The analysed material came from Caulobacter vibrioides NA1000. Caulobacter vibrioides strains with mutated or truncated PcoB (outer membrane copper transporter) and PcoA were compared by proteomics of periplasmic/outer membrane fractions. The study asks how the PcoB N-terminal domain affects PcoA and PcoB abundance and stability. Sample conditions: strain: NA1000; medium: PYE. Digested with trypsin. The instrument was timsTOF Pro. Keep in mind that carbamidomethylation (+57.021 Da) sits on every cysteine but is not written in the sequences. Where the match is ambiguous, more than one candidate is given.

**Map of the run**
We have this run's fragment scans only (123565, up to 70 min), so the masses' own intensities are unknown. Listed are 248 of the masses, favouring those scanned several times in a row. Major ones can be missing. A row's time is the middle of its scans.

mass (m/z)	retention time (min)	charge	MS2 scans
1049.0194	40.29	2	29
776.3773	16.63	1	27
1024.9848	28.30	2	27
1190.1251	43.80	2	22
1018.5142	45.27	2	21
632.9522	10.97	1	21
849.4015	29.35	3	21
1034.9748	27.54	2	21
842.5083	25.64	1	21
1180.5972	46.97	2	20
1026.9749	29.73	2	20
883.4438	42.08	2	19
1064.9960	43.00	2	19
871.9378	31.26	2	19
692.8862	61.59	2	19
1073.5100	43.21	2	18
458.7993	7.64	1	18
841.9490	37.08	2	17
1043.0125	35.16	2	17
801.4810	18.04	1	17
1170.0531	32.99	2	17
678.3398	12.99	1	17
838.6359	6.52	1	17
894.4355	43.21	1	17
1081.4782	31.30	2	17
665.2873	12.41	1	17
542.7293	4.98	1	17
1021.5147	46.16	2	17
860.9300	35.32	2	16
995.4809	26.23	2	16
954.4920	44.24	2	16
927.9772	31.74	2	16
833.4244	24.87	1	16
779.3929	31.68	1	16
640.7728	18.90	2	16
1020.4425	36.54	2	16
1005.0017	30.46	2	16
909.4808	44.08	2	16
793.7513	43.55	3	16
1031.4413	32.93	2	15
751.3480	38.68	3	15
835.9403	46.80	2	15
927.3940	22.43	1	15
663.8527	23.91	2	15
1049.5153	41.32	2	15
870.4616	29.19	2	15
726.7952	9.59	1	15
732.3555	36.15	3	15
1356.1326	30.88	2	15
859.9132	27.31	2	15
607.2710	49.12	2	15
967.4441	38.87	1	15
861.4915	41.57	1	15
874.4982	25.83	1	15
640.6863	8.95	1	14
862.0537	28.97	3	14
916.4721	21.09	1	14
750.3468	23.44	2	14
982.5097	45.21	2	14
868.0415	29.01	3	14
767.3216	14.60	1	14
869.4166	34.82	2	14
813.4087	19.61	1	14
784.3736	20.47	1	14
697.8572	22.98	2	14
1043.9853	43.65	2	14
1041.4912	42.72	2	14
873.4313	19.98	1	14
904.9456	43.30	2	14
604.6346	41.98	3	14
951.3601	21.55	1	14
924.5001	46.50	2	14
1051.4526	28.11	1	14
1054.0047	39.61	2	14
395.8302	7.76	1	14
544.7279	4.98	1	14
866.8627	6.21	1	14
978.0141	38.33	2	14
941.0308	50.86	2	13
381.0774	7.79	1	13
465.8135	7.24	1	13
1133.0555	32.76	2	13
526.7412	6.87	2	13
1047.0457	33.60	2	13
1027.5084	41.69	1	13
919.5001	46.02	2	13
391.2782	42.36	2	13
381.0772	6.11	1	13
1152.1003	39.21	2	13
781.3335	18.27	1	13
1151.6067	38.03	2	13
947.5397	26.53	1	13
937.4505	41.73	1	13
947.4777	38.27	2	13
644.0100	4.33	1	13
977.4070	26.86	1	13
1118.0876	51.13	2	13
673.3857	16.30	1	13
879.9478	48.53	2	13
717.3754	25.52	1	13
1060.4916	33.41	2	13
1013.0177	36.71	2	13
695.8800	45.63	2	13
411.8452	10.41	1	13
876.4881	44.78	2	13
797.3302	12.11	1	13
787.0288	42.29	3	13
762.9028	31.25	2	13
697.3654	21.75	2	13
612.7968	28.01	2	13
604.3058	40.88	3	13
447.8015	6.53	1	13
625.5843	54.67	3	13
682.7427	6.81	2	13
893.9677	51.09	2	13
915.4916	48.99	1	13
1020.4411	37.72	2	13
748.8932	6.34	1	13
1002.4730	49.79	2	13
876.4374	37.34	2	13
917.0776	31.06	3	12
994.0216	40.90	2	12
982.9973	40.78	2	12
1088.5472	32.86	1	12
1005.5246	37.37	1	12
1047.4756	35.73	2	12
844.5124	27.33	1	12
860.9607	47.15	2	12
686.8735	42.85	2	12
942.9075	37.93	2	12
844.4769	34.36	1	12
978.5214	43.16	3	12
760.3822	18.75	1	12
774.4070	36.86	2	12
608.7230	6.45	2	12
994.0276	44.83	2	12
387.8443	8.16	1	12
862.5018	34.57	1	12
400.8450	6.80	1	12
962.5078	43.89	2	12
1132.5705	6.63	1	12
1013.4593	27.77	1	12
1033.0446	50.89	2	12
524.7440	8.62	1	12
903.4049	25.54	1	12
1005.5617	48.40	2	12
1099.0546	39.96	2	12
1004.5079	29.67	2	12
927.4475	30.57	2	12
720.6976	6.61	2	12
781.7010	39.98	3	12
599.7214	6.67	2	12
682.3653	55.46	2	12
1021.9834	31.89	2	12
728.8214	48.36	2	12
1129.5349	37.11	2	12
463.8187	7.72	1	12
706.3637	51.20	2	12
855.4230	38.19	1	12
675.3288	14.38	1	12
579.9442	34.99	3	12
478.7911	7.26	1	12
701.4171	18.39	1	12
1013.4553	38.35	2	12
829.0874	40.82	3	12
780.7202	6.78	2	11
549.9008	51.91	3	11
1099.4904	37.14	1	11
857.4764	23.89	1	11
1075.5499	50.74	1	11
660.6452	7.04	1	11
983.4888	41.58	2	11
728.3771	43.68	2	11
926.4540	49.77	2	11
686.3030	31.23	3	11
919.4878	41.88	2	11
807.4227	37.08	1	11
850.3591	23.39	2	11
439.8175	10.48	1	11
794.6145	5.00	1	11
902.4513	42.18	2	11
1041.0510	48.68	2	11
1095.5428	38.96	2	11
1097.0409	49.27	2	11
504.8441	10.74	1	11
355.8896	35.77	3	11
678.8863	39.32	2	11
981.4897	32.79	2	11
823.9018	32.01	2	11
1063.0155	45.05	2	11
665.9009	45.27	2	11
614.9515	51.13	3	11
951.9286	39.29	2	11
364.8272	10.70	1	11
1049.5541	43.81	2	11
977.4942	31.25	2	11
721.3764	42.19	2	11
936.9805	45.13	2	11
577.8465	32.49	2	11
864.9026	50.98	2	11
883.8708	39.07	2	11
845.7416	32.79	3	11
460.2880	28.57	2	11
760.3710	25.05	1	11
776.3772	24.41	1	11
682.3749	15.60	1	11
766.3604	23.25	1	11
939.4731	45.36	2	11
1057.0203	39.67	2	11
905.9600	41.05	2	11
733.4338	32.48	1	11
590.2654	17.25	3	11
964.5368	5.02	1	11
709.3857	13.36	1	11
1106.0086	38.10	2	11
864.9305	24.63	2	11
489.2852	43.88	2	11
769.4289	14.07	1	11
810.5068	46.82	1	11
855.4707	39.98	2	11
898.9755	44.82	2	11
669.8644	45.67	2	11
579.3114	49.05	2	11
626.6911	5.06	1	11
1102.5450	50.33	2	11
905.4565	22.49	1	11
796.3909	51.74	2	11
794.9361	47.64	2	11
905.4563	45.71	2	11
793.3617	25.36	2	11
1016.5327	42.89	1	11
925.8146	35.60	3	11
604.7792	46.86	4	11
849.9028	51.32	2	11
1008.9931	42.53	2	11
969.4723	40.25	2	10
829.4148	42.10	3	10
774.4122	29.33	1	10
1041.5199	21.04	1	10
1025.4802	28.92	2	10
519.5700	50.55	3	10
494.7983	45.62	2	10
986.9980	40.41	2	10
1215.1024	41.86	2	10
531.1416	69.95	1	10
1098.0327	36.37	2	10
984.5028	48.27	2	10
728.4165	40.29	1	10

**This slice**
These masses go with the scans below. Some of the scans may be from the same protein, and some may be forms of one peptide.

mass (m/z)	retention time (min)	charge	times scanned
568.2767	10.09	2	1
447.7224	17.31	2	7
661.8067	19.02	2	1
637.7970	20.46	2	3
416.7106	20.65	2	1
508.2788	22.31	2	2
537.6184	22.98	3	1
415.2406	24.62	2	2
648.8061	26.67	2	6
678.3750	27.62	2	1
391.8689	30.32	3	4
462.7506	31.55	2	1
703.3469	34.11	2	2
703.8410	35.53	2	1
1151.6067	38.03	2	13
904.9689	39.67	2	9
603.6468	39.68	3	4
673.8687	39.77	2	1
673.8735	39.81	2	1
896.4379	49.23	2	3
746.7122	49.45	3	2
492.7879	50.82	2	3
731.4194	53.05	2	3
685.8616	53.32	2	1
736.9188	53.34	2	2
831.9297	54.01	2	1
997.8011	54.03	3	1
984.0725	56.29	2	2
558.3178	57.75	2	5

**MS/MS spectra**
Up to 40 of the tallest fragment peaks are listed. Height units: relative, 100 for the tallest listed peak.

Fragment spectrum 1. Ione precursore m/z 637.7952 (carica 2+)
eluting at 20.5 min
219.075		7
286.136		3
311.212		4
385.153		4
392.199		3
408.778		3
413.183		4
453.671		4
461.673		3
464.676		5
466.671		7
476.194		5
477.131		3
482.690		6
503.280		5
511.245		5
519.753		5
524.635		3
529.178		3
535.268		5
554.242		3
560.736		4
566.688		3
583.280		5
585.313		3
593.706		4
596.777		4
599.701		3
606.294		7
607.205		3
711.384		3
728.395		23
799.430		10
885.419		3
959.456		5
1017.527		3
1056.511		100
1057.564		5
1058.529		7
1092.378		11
Peak labels: 503.280 (y(5)); 728.395 (y(8)); 799.430 (y(9)); 959.456 (y(10)); 1056.511 (y(11)); 519.753 (y(11)-H2O++)
Peptide: M[Oxidation]APCAPGAIGDAK (90%)

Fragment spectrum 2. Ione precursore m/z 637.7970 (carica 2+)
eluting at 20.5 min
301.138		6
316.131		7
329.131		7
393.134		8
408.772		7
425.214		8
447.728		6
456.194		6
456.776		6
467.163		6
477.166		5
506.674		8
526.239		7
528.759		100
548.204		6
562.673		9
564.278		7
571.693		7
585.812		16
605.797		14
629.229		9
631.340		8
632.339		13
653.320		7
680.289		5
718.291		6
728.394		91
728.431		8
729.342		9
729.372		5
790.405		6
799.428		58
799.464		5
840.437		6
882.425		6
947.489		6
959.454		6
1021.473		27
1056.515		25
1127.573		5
Same precursor as scan 1 and at about the same time. Shared peaks include that scan's y(8), y(9), y(10) and y(11).
Peak labels: 631.340 (y(7)); 728.394 (y(8)); 799.428 (y(9)); 959.454 (y(10)); 1056.515 (y(11)); 528.759 (y(11)++); 564.278 (y(12)++); 316.131 (b(3)); 605.797 (parent-CH4SO++)
Peptide: M[Oxidation]APCAPGAIGDAK (99%)

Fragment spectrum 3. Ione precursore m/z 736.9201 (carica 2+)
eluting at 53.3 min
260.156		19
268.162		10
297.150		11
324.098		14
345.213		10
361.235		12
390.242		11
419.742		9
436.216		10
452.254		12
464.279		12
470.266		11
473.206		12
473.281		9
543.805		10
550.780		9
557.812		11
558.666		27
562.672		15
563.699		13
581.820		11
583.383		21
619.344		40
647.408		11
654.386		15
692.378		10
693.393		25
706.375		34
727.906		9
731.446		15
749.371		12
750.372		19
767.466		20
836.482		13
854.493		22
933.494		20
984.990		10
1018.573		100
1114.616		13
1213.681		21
Peak labels: 260.156 (y(2)); 619.344 (y(5)); 706.375 (y(6)); 654.386 (b(7)); 767.466 (b(8)); 854.493 (b(9)); 1114.616 (b(11)); 1213.681 (b(12)); 464.279 (b(5)-H2O); 836.482 (b(9)-H2O); 727.906 (parent-H2O++)
Peptide: LGLTPATISPYVIQ (90%)

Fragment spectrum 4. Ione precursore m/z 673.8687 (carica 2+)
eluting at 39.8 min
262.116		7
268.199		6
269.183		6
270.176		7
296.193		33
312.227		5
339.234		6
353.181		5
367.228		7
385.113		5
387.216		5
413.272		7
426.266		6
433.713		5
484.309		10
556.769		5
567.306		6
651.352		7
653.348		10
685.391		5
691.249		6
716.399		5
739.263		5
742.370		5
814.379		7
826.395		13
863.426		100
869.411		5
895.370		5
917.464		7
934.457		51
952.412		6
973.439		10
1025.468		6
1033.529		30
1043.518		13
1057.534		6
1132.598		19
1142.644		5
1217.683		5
Peak labels: 651.352 (y(5)); 863.426 (y(7)); 934.457 (y(8)); 1033.529 (y(9)); 1132.598 (y(10)); 413.272 (b(4)); 484.309 (b(5)); 296.193 (b(3)-H2O)
Peptide: ITVVAPDVTRFE (90%)

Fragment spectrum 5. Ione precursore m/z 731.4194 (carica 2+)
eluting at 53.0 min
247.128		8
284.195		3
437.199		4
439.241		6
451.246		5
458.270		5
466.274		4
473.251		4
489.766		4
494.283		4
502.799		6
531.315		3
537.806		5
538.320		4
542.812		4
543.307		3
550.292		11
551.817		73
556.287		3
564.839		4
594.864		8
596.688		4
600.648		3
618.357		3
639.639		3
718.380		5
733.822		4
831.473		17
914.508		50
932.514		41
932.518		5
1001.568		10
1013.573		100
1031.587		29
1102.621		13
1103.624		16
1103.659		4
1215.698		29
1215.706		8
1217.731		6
Peak labels: 247.128 (y(2)); 550.292 (b(5)); 718.380 (b(7)); 831.473 (b(8)); 932.518 (b(9)); 1031.587 (b(10)); 1102.621 (b(11)); 551.817 (b(11)++); 1215.706 (b(12)); 914.508 (b(9)-H2O); 1013.573 (b(10)-H2O); 542.812 (b(11)-H2O++); 284.195 (VAL internal); 1103.624 (b(11) M+1)
Peptide: ALHDIPALTVALVE (99%)

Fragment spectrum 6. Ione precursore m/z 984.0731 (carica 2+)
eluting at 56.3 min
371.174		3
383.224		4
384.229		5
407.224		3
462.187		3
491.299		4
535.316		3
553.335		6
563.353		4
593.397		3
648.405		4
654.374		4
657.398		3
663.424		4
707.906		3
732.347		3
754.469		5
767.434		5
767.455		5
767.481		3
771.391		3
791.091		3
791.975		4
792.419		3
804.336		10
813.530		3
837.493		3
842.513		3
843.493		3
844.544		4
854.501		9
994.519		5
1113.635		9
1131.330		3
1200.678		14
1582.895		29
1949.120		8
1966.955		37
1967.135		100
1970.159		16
Compared with scan 3, the neutral mass is about 494.31 Da heavier. Recurring here: that scan's b(7), b(8) and b(9). Shifted by that mass: that scan's y(2) to 754.469 (y(7) here), y(5) to 1113.635 (y(10) here), y(6) to 1200.678 (y(11) here).
Peak labels: 754.469 (y(7)); 1113.635 (y(10)); 1200.678 (y(11)); 707.906 (y(13)++); 1582.895 (y(15)); 553.335 (b(6)); 654.374 (b(7)); 767.455 (b(8)); 854.501 (b(9)); 535.316 (b(6)-H2O); 1967.135 (parent)
Peptide: LGLTPATISPYVIQALGPR (90%)

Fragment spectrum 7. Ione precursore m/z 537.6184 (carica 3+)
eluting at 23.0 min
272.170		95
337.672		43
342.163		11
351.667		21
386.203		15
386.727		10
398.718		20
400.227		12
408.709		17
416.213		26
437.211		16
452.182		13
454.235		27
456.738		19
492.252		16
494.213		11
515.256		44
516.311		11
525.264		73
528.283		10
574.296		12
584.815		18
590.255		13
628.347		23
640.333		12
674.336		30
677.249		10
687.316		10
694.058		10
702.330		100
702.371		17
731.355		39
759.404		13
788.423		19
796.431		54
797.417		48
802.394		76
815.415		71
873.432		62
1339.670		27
Peak labels: 272.170 (y(2)); 515.256 (y(5)); 628.347 (y(6)); 796.431 (y(8)); 398.718 (y(8)++); 437.211 (b(4)); 702.330 (b(6)); 351.667 (b(6)++); 815.415 (b(7)); 456.738 (b(8)++); 492.252 (b(9)++); 1339.670 (b(13)); 797.417 (b(7)-H2O); 674.336 (a(6)); 525.264 (PALAGD internal)
Peptide: IAHDQHLPALAGDPR (85%); alternatively IAHDQHLPAIAGDPR (15%)
Mass alone cannot separate the I and L versions.

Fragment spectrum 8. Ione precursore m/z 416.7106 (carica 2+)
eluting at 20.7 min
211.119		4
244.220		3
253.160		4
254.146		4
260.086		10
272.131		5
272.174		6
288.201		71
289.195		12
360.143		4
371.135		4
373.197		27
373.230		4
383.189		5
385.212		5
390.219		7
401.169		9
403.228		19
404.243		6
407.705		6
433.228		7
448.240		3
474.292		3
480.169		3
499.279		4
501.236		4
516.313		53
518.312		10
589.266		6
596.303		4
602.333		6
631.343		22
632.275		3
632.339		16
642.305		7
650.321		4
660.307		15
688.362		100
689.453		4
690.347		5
Peak labels: 288.201 (y(2)); 403.228 (y(3)); 516.313 (y(4)); 631.343 (y(5)); 688.362 (y(6)); 407.705 (parent-H2O++); 260.086 (SGD internal)
Peptide: GSGDLDIR (99%)

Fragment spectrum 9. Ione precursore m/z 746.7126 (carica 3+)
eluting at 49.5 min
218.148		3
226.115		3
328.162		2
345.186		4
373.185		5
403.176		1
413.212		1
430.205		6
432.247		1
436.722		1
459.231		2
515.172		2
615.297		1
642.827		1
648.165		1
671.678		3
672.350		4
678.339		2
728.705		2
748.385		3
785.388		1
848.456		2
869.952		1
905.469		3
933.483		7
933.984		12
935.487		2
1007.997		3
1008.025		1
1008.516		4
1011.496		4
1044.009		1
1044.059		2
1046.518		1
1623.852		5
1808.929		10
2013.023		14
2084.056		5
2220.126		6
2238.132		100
Peak labels: 218.148 (y(2)); 432.247 (y(4)); 1623.852 (y(16)); 1808.929 (y(19)); 933.483 (y(20)++); 2013.023 (y(21)); 671.678 (y(21)+++); 2084.056 (y(22)); 226.115 (b(3)); 373.185 (b(4)); 430.205 (b(5)); 615.297 (b(8)); 785.388 (b(10)); 1046.518 (b(23)++); 1008.516 (b(13)-H2O); 2238.132 (parent); 933.984 (y(20)++ M+1)
Peptide: GPAFGGGAGLVAACDHALALVDAK (90%)

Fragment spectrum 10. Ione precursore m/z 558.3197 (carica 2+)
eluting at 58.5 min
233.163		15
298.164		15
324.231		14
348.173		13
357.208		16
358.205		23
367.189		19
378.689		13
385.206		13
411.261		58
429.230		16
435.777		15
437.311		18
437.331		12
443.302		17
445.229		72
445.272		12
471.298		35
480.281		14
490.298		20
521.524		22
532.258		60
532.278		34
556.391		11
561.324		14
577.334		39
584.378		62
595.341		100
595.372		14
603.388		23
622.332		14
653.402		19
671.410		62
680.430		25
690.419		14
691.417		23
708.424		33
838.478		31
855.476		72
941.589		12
Peak labels: 348.173 (y(3)); 445.229 (y(4)); 532.258 (y(5)); 855.476 (y(8)); 471.298 (b(4)); 584.378 (b(5)); 671.410 (b(6)); 653.402 (b(6)-H2O); 233.163 (a(2)); 443.302 (a(4)); 385.206 (LSPS internal); 411.261 (PLLS internal); 595.341 (PLLSPS internal)
Peptide: LFPLLSPSIE (99%)

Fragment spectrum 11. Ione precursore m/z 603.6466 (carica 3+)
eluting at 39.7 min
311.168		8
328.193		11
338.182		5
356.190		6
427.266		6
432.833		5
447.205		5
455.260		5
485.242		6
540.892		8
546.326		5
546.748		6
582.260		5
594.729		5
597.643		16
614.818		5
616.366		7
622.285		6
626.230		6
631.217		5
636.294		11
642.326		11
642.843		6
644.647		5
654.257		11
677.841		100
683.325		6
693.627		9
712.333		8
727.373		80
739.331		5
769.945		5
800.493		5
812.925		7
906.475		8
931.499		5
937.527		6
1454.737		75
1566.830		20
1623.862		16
Peak labels: 616.366 (y(6)); 800.493 (y(8)); 642.326 (y(12)++); 677.841 (y(13)++); 727.373 (y(14)++); 1566.830 (y(15)); 1623.862 (y(16)); 356.190 (b(5)); 455.260 (b(6)); 338.182 (b(5)-H2O); 427.266 (a(6)); 597.643 (parent-H2O+++)
Peptide: GGAGLVAACDHALALVDAK (90%)

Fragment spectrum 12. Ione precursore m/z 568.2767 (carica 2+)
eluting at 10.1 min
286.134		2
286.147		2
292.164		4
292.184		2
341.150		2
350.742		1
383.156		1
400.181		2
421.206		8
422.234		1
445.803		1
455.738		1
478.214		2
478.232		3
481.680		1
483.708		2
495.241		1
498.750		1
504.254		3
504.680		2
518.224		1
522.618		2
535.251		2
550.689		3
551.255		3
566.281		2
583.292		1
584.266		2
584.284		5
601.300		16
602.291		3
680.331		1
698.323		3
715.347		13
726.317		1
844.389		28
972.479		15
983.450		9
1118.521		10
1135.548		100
Peak labels: 504.254 (y(5)); 601.300 (y(6)); 715.347 (y(7)); 844.389 (y(8)); 972.479 (y(9)); 292.164 (b(2)); 421.206 (b(3)); 535.251 (b(4)); 583.292 (y(6)-H2O); 584.284 (y(6)-NH3); 698.323 (y(7)-NH3); 478.232 (y(9)-NH3++); 518.224 (b(4)-NH3); 1135.548 (parent)
Peptide: YKENPNGSAR (99%)

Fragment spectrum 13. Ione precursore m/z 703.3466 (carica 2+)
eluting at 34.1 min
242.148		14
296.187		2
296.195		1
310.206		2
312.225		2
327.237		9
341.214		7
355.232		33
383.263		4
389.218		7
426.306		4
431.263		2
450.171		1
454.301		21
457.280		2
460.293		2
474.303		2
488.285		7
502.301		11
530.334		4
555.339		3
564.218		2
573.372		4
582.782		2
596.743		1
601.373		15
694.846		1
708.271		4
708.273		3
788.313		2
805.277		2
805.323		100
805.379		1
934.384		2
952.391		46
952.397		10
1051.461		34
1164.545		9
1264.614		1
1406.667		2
Peak labels: 450.171 (y(3)); 564.218 (y(4)); 708.273 (y(6)); 805.323 (y(7)); 952.391 (y(8)); 1051.461 (y(9)); 1164.545 (y(10)); 582.782 (y(10)++); 242.148 (b(3)); 355.232 (b(4)); 454.301 (b(5)); 601.373 (b(6)); 934.384 (y(8)-H2O); 327.237 (a(4)); 426.306 (a(5)); 573.372 (a(6)); 312.225 (VIV internal); 383.263 (AVIV internal); 457.280 (IVFP internal)
Peptide: AAVIVFPGSNCDR (99%)

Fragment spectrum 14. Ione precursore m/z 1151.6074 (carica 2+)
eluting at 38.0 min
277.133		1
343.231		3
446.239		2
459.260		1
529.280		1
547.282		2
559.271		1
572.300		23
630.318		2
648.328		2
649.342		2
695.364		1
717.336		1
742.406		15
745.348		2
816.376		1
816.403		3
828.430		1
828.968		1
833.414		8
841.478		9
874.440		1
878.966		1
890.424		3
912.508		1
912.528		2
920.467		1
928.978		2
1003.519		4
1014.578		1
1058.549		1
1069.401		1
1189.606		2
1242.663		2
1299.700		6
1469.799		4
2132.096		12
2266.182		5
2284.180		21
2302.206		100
Peak labels: nothing assigned
Peptide: no reliable match

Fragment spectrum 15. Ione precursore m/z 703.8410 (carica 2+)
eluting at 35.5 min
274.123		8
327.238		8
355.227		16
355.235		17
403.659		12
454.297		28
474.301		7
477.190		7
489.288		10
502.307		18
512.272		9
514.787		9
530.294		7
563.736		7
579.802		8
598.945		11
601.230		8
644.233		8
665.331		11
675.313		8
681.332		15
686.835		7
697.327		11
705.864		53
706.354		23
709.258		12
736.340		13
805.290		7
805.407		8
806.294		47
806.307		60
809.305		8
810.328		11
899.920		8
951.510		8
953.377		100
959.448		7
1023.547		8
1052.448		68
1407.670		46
Against scan 13, this peptide measures about 0.99 Da heavier. The peaks in common include that scan's b(4) and b(5). Moved by the same mass: scan 13's y(6) to 709.258, y(7) to 806.307, y(8) to 953.377, y(9) to 1052.448.
Peak labels: 709.258 (y(6)); 806.307 (y(7)); 403.659 (y(7)++); 953.377 (y(8)); 477.190 (y(8)++); 1052.448 (y(9)); 355.235 (b(4)); 454.297 (b(5)); 327.238 (a(4))
Peptide: AAVIVFPGSN[Deamidated]CDR (70%); alternatively other (30%)

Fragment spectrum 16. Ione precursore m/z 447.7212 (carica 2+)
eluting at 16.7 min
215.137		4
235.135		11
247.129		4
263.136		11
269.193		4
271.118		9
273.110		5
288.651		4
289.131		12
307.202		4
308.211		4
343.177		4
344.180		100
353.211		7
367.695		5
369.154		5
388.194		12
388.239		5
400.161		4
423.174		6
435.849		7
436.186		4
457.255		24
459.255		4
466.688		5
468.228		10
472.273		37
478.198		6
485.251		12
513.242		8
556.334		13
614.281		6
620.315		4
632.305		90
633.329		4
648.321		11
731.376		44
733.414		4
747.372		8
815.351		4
Peak labels: 247.129 (y(2)); 344.180 (y(3)); 472.273 (y(4)); 632.305 (y(5)); 731.376 (y(6)); 263.136 (b(2)); 423.174 (b(3)); 648.321 (b(5)); 747.372 (b(6)); 289.131 (CK internal); 485.251 (VCKP internal)
Peptide: YVCKPVE (99%)

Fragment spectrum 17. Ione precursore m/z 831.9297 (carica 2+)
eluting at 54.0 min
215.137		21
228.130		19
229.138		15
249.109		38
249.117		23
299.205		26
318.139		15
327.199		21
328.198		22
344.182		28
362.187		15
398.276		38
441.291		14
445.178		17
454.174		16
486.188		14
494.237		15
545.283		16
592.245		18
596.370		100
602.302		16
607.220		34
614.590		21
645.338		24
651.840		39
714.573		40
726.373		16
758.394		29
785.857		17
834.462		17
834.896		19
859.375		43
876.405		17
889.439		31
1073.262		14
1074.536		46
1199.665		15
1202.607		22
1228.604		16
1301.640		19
Peak labels: 249.109 (y(2)); 362.187 (y(3)); 228.130 (b(3)); 327.199 (b(4)); 596.370 (b(7)); 1074.536 (b(11)); 1202.607 (b(12)); 1301.640 (b(13)); 344.182 (y(3)-H2O); 889.439 (y(8)-H2O); 299.205 (a(4))
Peptide: GVAVVGICNGFQVLTE (90%)

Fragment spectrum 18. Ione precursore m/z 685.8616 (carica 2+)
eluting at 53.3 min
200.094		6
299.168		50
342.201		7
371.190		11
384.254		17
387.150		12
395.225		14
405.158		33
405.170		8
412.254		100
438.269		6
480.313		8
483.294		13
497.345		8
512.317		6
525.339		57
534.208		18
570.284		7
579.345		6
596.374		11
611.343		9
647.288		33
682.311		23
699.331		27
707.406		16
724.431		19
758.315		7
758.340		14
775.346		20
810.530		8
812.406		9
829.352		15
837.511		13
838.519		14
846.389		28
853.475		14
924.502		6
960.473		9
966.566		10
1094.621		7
Peak labels: 405.158 (y(3)); 534.208 (y(4)); 647.288 (y(5)); 775.346 (y(6)); 846.389 (y(7)); 299.168 (b(3)); 412.254 (b(4)); 525.339 (b(5)); 596.374 (b(6)); 724.431 (b(7)); 837.511 (b(8)); 966.566 (b(9)); 1094.621 (b(10)); 387.150 (y(3)-H2O); 758.315 (y(6)-NH3); 829.352 (y(7)-NH3); 395.225 (b(4)-NH3); 579.345 (b(6)-NH3); 707.406 (b(7)-NH3); 497.345 (a(5)); 371.190 (QLE internal)
Peptide: AINIIAQLEQEE (99%)

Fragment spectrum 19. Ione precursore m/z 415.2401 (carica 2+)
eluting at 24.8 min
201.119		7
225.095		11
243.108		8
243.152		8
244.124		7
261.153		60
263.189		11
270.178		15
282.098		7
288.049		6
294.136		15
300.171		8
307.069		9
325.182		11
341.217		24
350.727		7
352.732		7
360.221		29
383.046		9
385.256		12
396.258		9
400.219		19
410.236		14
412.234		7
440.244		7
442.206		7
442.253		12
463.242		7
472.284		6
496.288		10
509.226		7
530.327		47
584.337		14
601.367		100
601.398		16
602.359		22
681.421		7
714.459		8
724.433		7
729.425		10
Peak labels: 261.153 (y(2)); 360.221 (y(3)); 530.327 (y(5)); 601.367 (y(6)); 714.459 (y(7)); 244.124 (y(2)-NH3); 584.337 (y(6)-NH3); 201.119 (a(2)); 270.178 (GIV internal); 341.217 (AGIV internal)
Peptide: DIAGIVNK (99%)

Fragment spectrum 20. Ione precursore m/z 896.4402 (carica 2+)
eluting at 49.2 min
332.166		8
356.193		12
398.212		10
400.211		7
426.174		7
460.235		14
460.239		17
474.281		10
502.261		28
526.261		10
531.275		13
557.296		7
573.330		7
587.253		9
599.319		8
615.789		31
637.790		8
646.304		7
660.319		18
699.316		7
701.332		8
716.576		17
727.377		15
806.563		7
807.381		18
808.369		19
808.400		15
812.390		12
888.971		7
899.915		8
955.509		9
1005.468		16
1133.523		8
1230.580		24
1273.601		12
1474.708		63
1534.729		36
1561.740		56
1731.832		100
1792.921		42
Peak labels: nothing assigned
Peptide: no confident match

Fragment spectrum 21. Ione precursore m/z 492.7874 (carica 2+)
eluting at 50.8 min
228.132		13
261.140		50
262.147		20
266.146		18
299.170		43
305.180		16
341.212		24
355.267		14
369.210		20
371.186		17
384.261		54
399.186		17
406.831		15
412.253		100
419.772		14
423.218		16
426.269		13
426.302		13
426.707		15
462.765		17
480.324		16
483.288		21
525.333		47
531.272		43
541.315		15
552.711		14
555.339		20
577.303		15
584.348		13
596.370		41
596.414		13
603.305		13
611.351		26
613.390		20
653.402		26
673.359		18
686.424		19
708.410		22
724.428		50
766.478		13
Compared with scan 18, the neutral mass is about 386.15 Da lighter. Recurring here: scan 18's b(3), b(4), b(5), b(6) and b(7). Shifted by that mass: that scan's y(5) to 261.140 (y(2) here).
Peak labels: 261.140 (y(2)); 299.170 (b(3)); 412.253 (b(4)); 525.333 (b(5)); 596.370 (b(6)); 724.428 (b(7)); 371.186 (y(3)-H2O); 341.212 (INI internal); 426.269 (IIAQ internal)
Peptide: AINIIAQLE (98%)

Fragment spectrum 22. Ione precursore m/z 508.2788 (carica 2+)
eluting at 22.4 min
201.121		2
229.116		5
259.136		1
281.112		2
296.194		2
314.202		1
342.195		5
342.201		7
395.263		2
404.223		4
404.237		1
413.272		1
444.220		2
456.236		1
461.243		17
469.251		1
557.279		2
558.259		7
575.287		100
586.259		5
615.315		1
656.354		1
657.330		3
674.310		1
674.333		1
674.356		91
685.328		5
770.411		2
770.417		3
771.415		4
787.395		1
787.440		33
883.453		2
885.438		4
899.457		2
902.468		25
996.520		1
Peak labels: 404.223 (y(3)); 461.243 (y(4)); 575.287 (y(5)); 674.356 (y(6)); 787.440 (y(7)); 902.468 (y(8)); 229.116 (b(2)); 342.201 (b(3)); 259.136 (y(2)-NH3); 444.220 (y(4)-NH3); 557.279 (y(5)-H2O); 558.259 (y(5)-NH3); 657.330 (y(6)-NH3); 770.417 (y(7)-NH3); 885.438 (y(8)-NH3); 201.121 (a(2)); 314.202 (a(3))
Peptide: LDIVNGQTR (99%)

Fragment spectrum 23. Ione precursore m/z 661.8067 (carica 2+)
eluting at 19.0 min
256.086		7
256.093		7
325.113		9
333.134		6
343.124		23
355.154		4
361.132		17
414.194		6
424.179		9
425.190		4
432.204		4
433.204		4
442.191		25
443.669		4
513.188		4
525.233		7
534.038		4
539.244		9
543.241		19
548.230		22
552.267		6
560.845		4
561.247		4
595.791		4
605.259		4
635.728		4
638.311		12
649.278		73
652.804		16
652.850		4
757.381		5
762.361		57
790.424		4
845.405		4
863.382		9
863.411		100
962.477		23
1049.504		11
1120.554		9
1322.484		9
Peak labels: 433.204 (y(4)); 548.230 (y(5)); 649.278 (y(6)); 762.361 (y(7)); 863.411 (y(8)); 432.204 (y(8)++); 962.477 (y(9)); 1049.504 (y(10)); 1120.554 (y(11)); 361.132 (b(4)); 561.247 (b(6)); 845.405 (y(8)-H2O); 552.267 (y(11)-NH3++); 256.093 (b(3)-H2O); 343.124 (b(4)-H2O); 442.191 (b(5)-H2O); 543.241 (b(6)-H2O); 757.381 (b(8)-H2O); 652.804 (parent-H2O++)
Peptide: DSASVTITDDNGK (99%)

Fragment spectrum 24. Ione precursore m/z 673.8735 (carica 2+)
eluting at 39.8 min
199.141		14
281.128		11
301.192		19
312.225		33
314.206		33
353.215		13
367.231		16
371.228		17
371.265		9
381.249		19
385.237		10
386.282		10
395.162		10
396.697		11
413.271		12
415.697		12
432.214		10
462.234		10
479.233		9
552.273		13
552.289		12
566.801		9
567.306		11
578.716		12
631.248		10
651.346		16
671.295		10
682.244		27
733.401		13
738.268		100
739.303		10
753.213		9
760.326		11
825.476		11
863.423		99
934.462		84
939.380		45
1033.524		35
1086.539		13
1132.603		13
Same precursor as scan 4 and at about the same time. Recurring here: scan 4's b(4), y(5), y(7), y(8), y(9) and y(10).
Peak labels: 552.273 (y(4)); 651.346 (y(5)); 863.423 (y(7)); 432.214 (y(7)++); 934.462 (y(8)); 1033.524 (y(9)); 1132.603 (y(10)); 566.801 (y(10)++); 314.206 (b(3)); 413.271 (b(4)); 367.231 (VVAP internal); 371.228 (TVVA internal); 567.306 (y(10)++ M+1)
Peptide: ITVVAPDVTRFE (90%)

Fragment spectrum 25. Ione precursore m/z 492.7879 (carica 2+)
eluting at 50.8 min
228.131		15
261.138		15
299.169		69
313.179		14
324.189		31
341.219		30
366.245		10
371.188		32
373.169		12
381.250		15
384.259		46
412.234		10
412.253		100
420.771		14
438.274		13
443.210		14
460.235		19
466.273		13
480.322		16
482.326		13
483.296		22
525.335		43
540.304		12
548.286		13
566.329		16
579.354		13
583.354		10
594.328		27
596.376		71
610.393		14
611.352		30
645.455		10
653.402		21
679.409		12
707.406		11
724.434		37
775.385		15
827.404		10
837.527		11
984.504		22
The same precursor as scan 21 and at about the same time. The peaks in common include that scan's b(3), b(4), b(5), b(6), b(7) and y(2).
Peak labels: 261.138 (y(2)); 460.235 (y(4)); 299.169 (b(3)); 412.253 (b(4)); 525.335 (b(5)); 596.376 (b(6)); 724.434 (b(7)); 837.527 (b(8)); 371.188 (y(3)-H2O); 443.210 (y(4)-NH3); 579.354 (b(6)-NH3); 707.406 (b(7)-NH3); 384.259 (a(4)); 228.131 (IN internal)
Peptide: AINIIAQLE (99%)

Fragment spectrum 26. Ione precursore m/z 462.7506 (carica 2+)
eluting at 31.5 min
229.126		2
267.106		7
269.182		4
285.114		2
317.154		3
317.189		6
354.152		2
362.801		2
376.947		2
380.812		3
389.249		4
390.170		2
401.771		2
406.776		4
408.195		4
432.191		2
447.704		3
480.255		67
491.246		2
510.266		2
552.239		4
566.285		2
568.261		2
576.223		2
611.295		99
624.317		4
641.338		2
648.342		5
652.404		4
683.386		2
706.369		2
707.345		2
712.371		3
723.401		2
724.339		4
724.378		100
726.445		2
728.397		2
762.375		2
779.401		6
Peak labels: 317.189 (y(3)); 480.255 (y(4)); 611.295 (y(5)); 724.378 (y(6)); 229.126 (y(2)-NH3); 707.345 (y(6)-NH3); 408.195 (LMY internal)
Peptide: SLLMYAAR (98%)

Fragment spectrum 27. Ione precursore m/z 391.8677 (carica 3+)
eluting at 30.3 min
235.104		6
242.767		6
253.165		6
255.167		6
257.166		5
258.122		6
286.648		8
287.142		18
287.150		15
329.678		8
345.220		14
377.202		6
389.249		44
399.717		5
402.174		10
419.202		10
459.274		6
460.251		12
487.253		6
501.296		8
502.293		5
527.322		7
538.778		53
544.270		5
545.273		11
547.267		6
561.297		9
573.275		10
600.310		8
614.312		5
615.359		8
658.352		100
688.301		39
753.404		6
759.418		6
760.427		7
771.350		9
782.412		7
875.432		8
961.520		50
Peak labels: 389.249 (y(3)); 561.297 (y(5)); 658.352 (y(6)); 329.678 (y(6)++); 961.520 (y(8)); 538.778 (y(9)++); 487.253 (y(4)-NH3); 544.270 (y(5)-NH3); 419.202 (DFR internal)
Peptide: PDFRPGDTLR (95%)

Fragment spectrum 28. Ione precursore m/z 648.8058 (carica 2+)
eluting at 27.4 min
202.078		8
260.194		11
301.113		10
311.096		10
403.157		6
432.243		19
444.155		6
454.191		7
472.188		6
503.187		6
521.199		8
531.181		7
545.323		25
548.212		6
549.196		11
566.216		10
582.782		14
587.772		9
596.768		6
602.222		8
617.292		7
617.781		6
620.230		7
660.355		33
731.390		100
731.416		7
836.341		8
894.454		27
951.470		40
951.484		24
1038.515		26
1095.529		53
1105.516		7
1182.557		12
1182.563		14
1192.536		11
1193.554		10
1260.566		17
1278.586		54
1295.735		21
Peak labels: 260.194 (y(2)); 432.243 (y(4)); 545.323 (y(5)); 660.355 (y(6)); 731.390 (y(7)); 894.454 (y(8)); 951.484 (y(9)); 1038.515 (y(10)); 1095.529 (y(11)); 1182.563 (y(12)); 202.078 (b(2)); 403.157 (b(5)); 566.216 (b(6)); 582.782 (y(12)-H2O++); 548.212 (b(6)-H2O); 549.196 (b(6)-NH3); 620.230 (b(7)-NH3)
Peptide: NSGSGYADLGDLK (99%)

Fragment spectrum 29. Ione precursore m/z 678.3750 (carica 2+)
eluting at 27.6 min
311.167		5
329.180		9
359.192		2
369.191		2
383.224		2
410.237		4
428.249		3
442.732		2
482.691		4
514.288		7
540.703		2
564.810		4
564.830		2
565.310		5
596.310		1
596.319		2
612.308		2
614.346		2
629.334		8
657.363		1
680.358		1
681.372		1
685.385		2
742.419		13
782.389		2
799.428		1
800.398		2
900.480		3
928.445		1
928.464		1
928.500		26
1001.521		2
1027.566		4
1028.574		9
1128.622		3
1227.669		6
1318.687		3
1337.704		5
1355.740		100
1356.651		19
Peak labels: 359.192 (y(3)); 629.334 (y(5)); 742.419 (y(6)); 928.500 (y(7)); 1027.566 (y(8)); 514.288 (y(8)++); 1128.622 (y(9)); 564.810 (y(9)++); 1227.669 (y(10)); 614.346 (y(10)++); 329.180 (b(4)); 428.249 (b(5)); 612.308 (y(5)-NH3); 311.167 (b(4)-H2O); 410.237 (b(5)-H2O); 596.319 (b(6)-H2O); 1355.740 (parent)
Peptide: GAVTVWINRPDK (99%)

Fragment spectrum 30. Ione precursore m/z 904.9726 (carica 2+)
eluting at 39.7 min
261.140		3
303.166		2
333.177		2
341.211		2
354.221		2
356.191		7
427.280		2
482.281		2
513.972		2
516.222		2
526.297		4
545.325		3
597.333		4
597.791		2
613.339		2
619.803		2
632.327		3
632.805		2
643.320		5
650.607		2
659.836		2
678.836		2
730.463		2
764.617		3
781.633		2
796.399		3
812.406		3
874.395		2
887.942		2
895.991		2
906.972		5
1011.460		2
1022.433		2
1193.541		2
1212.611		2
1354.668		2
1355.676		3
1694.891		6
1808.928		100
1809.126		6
Peak labels: 333.177 (y(3)); 545.325 (y(5)); 1212.611 (y(11)); 1354.668 (y(13)); 1694.891 (y(17)); 356.191 (b(5)); 526.297 (b(7)); 597.333 (b(8)); 632.805 (b(14)++); 796.399 (b(17)++); 597.791 (y(11)-H2O++); 1808.928 (parent)
Peptide: GGAGLVAACDHALALVDAK (85%); alternatively other (15%)

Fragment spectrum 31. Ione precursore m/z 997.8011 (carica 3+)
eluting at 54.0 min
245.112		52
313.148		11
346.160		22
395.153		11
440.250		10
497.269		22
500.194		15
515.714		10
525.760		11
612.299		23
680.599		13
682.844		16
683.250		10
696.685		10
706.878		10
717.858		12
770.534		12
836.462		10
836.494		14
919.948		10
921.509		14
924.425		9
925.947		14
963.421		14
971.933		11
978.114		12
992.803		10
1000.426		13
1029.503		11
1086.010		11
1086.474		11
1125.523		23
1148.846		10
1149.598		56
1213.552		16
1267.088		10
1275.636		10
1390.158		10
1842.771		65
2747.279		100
Peak labels: 245.112 (y(2)); 346.160 (y(3)); 1125.523 (y(10)); 1842.771 (y(17)); 313.148 (b(3)); 497.269 (b(5)); 612.299 (b(6)); 921.509 (b(9)); 1149.598 (b(11)); 2747.279 (b(26)); 500.194 (PDTDA internal)
Peptide: TNPIADPIVEVPDTDAMSPLVHMDSTPE (90%)

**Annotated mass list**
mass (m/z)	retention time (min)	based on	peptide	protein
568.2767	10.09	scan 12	YKENPNGSAR	purQ
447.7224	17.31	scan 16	YVCKPVE	purQ
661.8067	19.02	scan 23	DSASVTITDDNGK	Pectin lyase-related protein (A0A0H3CDA9)
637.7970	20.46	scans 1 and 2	M[Oxidation]APCAPGAIGDAK	Methylglutaconyl-CoA hydratase (A0A0H3CA75)
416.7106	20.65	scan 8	GSGDLDIR	Pectin lyase-related protein (A0A0H3CDA9)
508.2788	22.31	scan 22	LDIVNGQTR	purQ
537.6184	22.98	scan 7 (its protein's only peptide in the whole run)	IAHDQHLPALAGDPR	D-galactose 1-dehydrogenase (A0A0H3C753) (rests on one peptide)
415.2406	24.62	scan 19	DIAGIVNK	purQ
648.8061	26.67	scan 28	NSGSGYADLGDLK	Pectin lyase-related protein (A0A0H3CDA9)
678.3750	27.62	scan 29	GAVTVWINRPDK	Methylglutaconyl-CoA hydratase (A0A0H3CA75)
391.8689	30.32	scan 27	PDFRPGDTLR	rplS
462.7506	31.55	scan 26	SLLMYAAR	tmk
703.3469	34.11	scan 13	AAVIVFPGSNCDR	purQ
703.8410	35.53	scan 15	AAVIVFPGSN[Deamidated]CDR (uncertain)	purQ, if the peptide is right
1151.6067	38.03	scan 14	unlabelled	-
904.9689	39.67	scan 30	GGAGLVAACDHALALVDAK	Methylglutaconyl-CoA hydratase (A0A0H3CA75)
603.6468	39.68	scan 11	GGAGLVAACDHALALVDAK	Methylglutaconyl-CoA hydratase (A0A0H3CA75)
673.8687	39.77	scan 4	ITVVAPDVTRFE	Pectin lyase-related protein (A0A0H3CDA9)
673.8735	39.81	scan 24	ITVVAPDVTRFE	Pectin lyase-related protein (A0A0H3CDA9)
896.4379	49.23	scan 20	unlabelled	-
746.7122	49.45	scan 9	GPAFGGGAGLVAACDHALALVDAK	Methylglutaconyl-CoA hydratase (A0A0H3CA75)
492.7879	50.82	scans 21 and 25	AINIIAQLE	rplS
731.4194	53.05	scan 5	ALHDIPALTVALVE	Methylglutaconyl-CoA hydratase (A0A0H3CA75)
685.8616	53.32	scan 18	AINIIAQLEQEE	rplS
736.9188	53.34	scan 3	LGLTPATISPYVIQ	Methylglutaconyl-CoA hydratase (A0A0H3CA75)
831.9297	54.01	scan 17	GVAVVGICNGFQVLTE	purQ
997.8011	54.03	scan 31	TNPIADPIVEVPDTDAMSPLVHMDSTPE	Methylglutaconyl-CoA hydratase (A0A0H3CA75)
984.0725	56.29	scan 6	LGLTPATISPYVIQALGPR	Methylglutaconyl-CoA hydratase (A0A0H3CA75)
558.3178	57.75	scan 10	LFPLLSPSIE	rplS

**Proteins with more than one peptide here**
- Scans 1, 2, 3, 5, 6, 9, 11, 29, 30 and 31: 8 peptides of Methylglutaconyl-CoA hydratase (CCNA_02251, A0A0H3CA75). These scans cover residues 2-41, 111-148, 156-174 and 218-230 of its 279 residues.
- Scans 4, 8, 23, 24 and 28: 4 peptides of Pectin lyase-related protein (CCNA_03521, A0A0H3CDA9). These scans cover residues 50-62, 160-171, 174-181 and 211-223 of its 278 residues.
- Scans 10, 18, 21, 25 and 27: 4 peptides of Large ribosomal subunit protein bL19 (rplS, P58167). These scans cover residues 2-13, 24-33 and 79-88 of its 131 residues.
- Scans 12, 13, 16, 17, 19 and 22: 6 peptides of Phosphoribosylformylglycinamidine synthase subunit PurQ (purQ, Q9A5F3). These scans cover residues 3-15, 80-95, 111-126 and 168-185 of its 220 residues. Scan 15 may belong here too.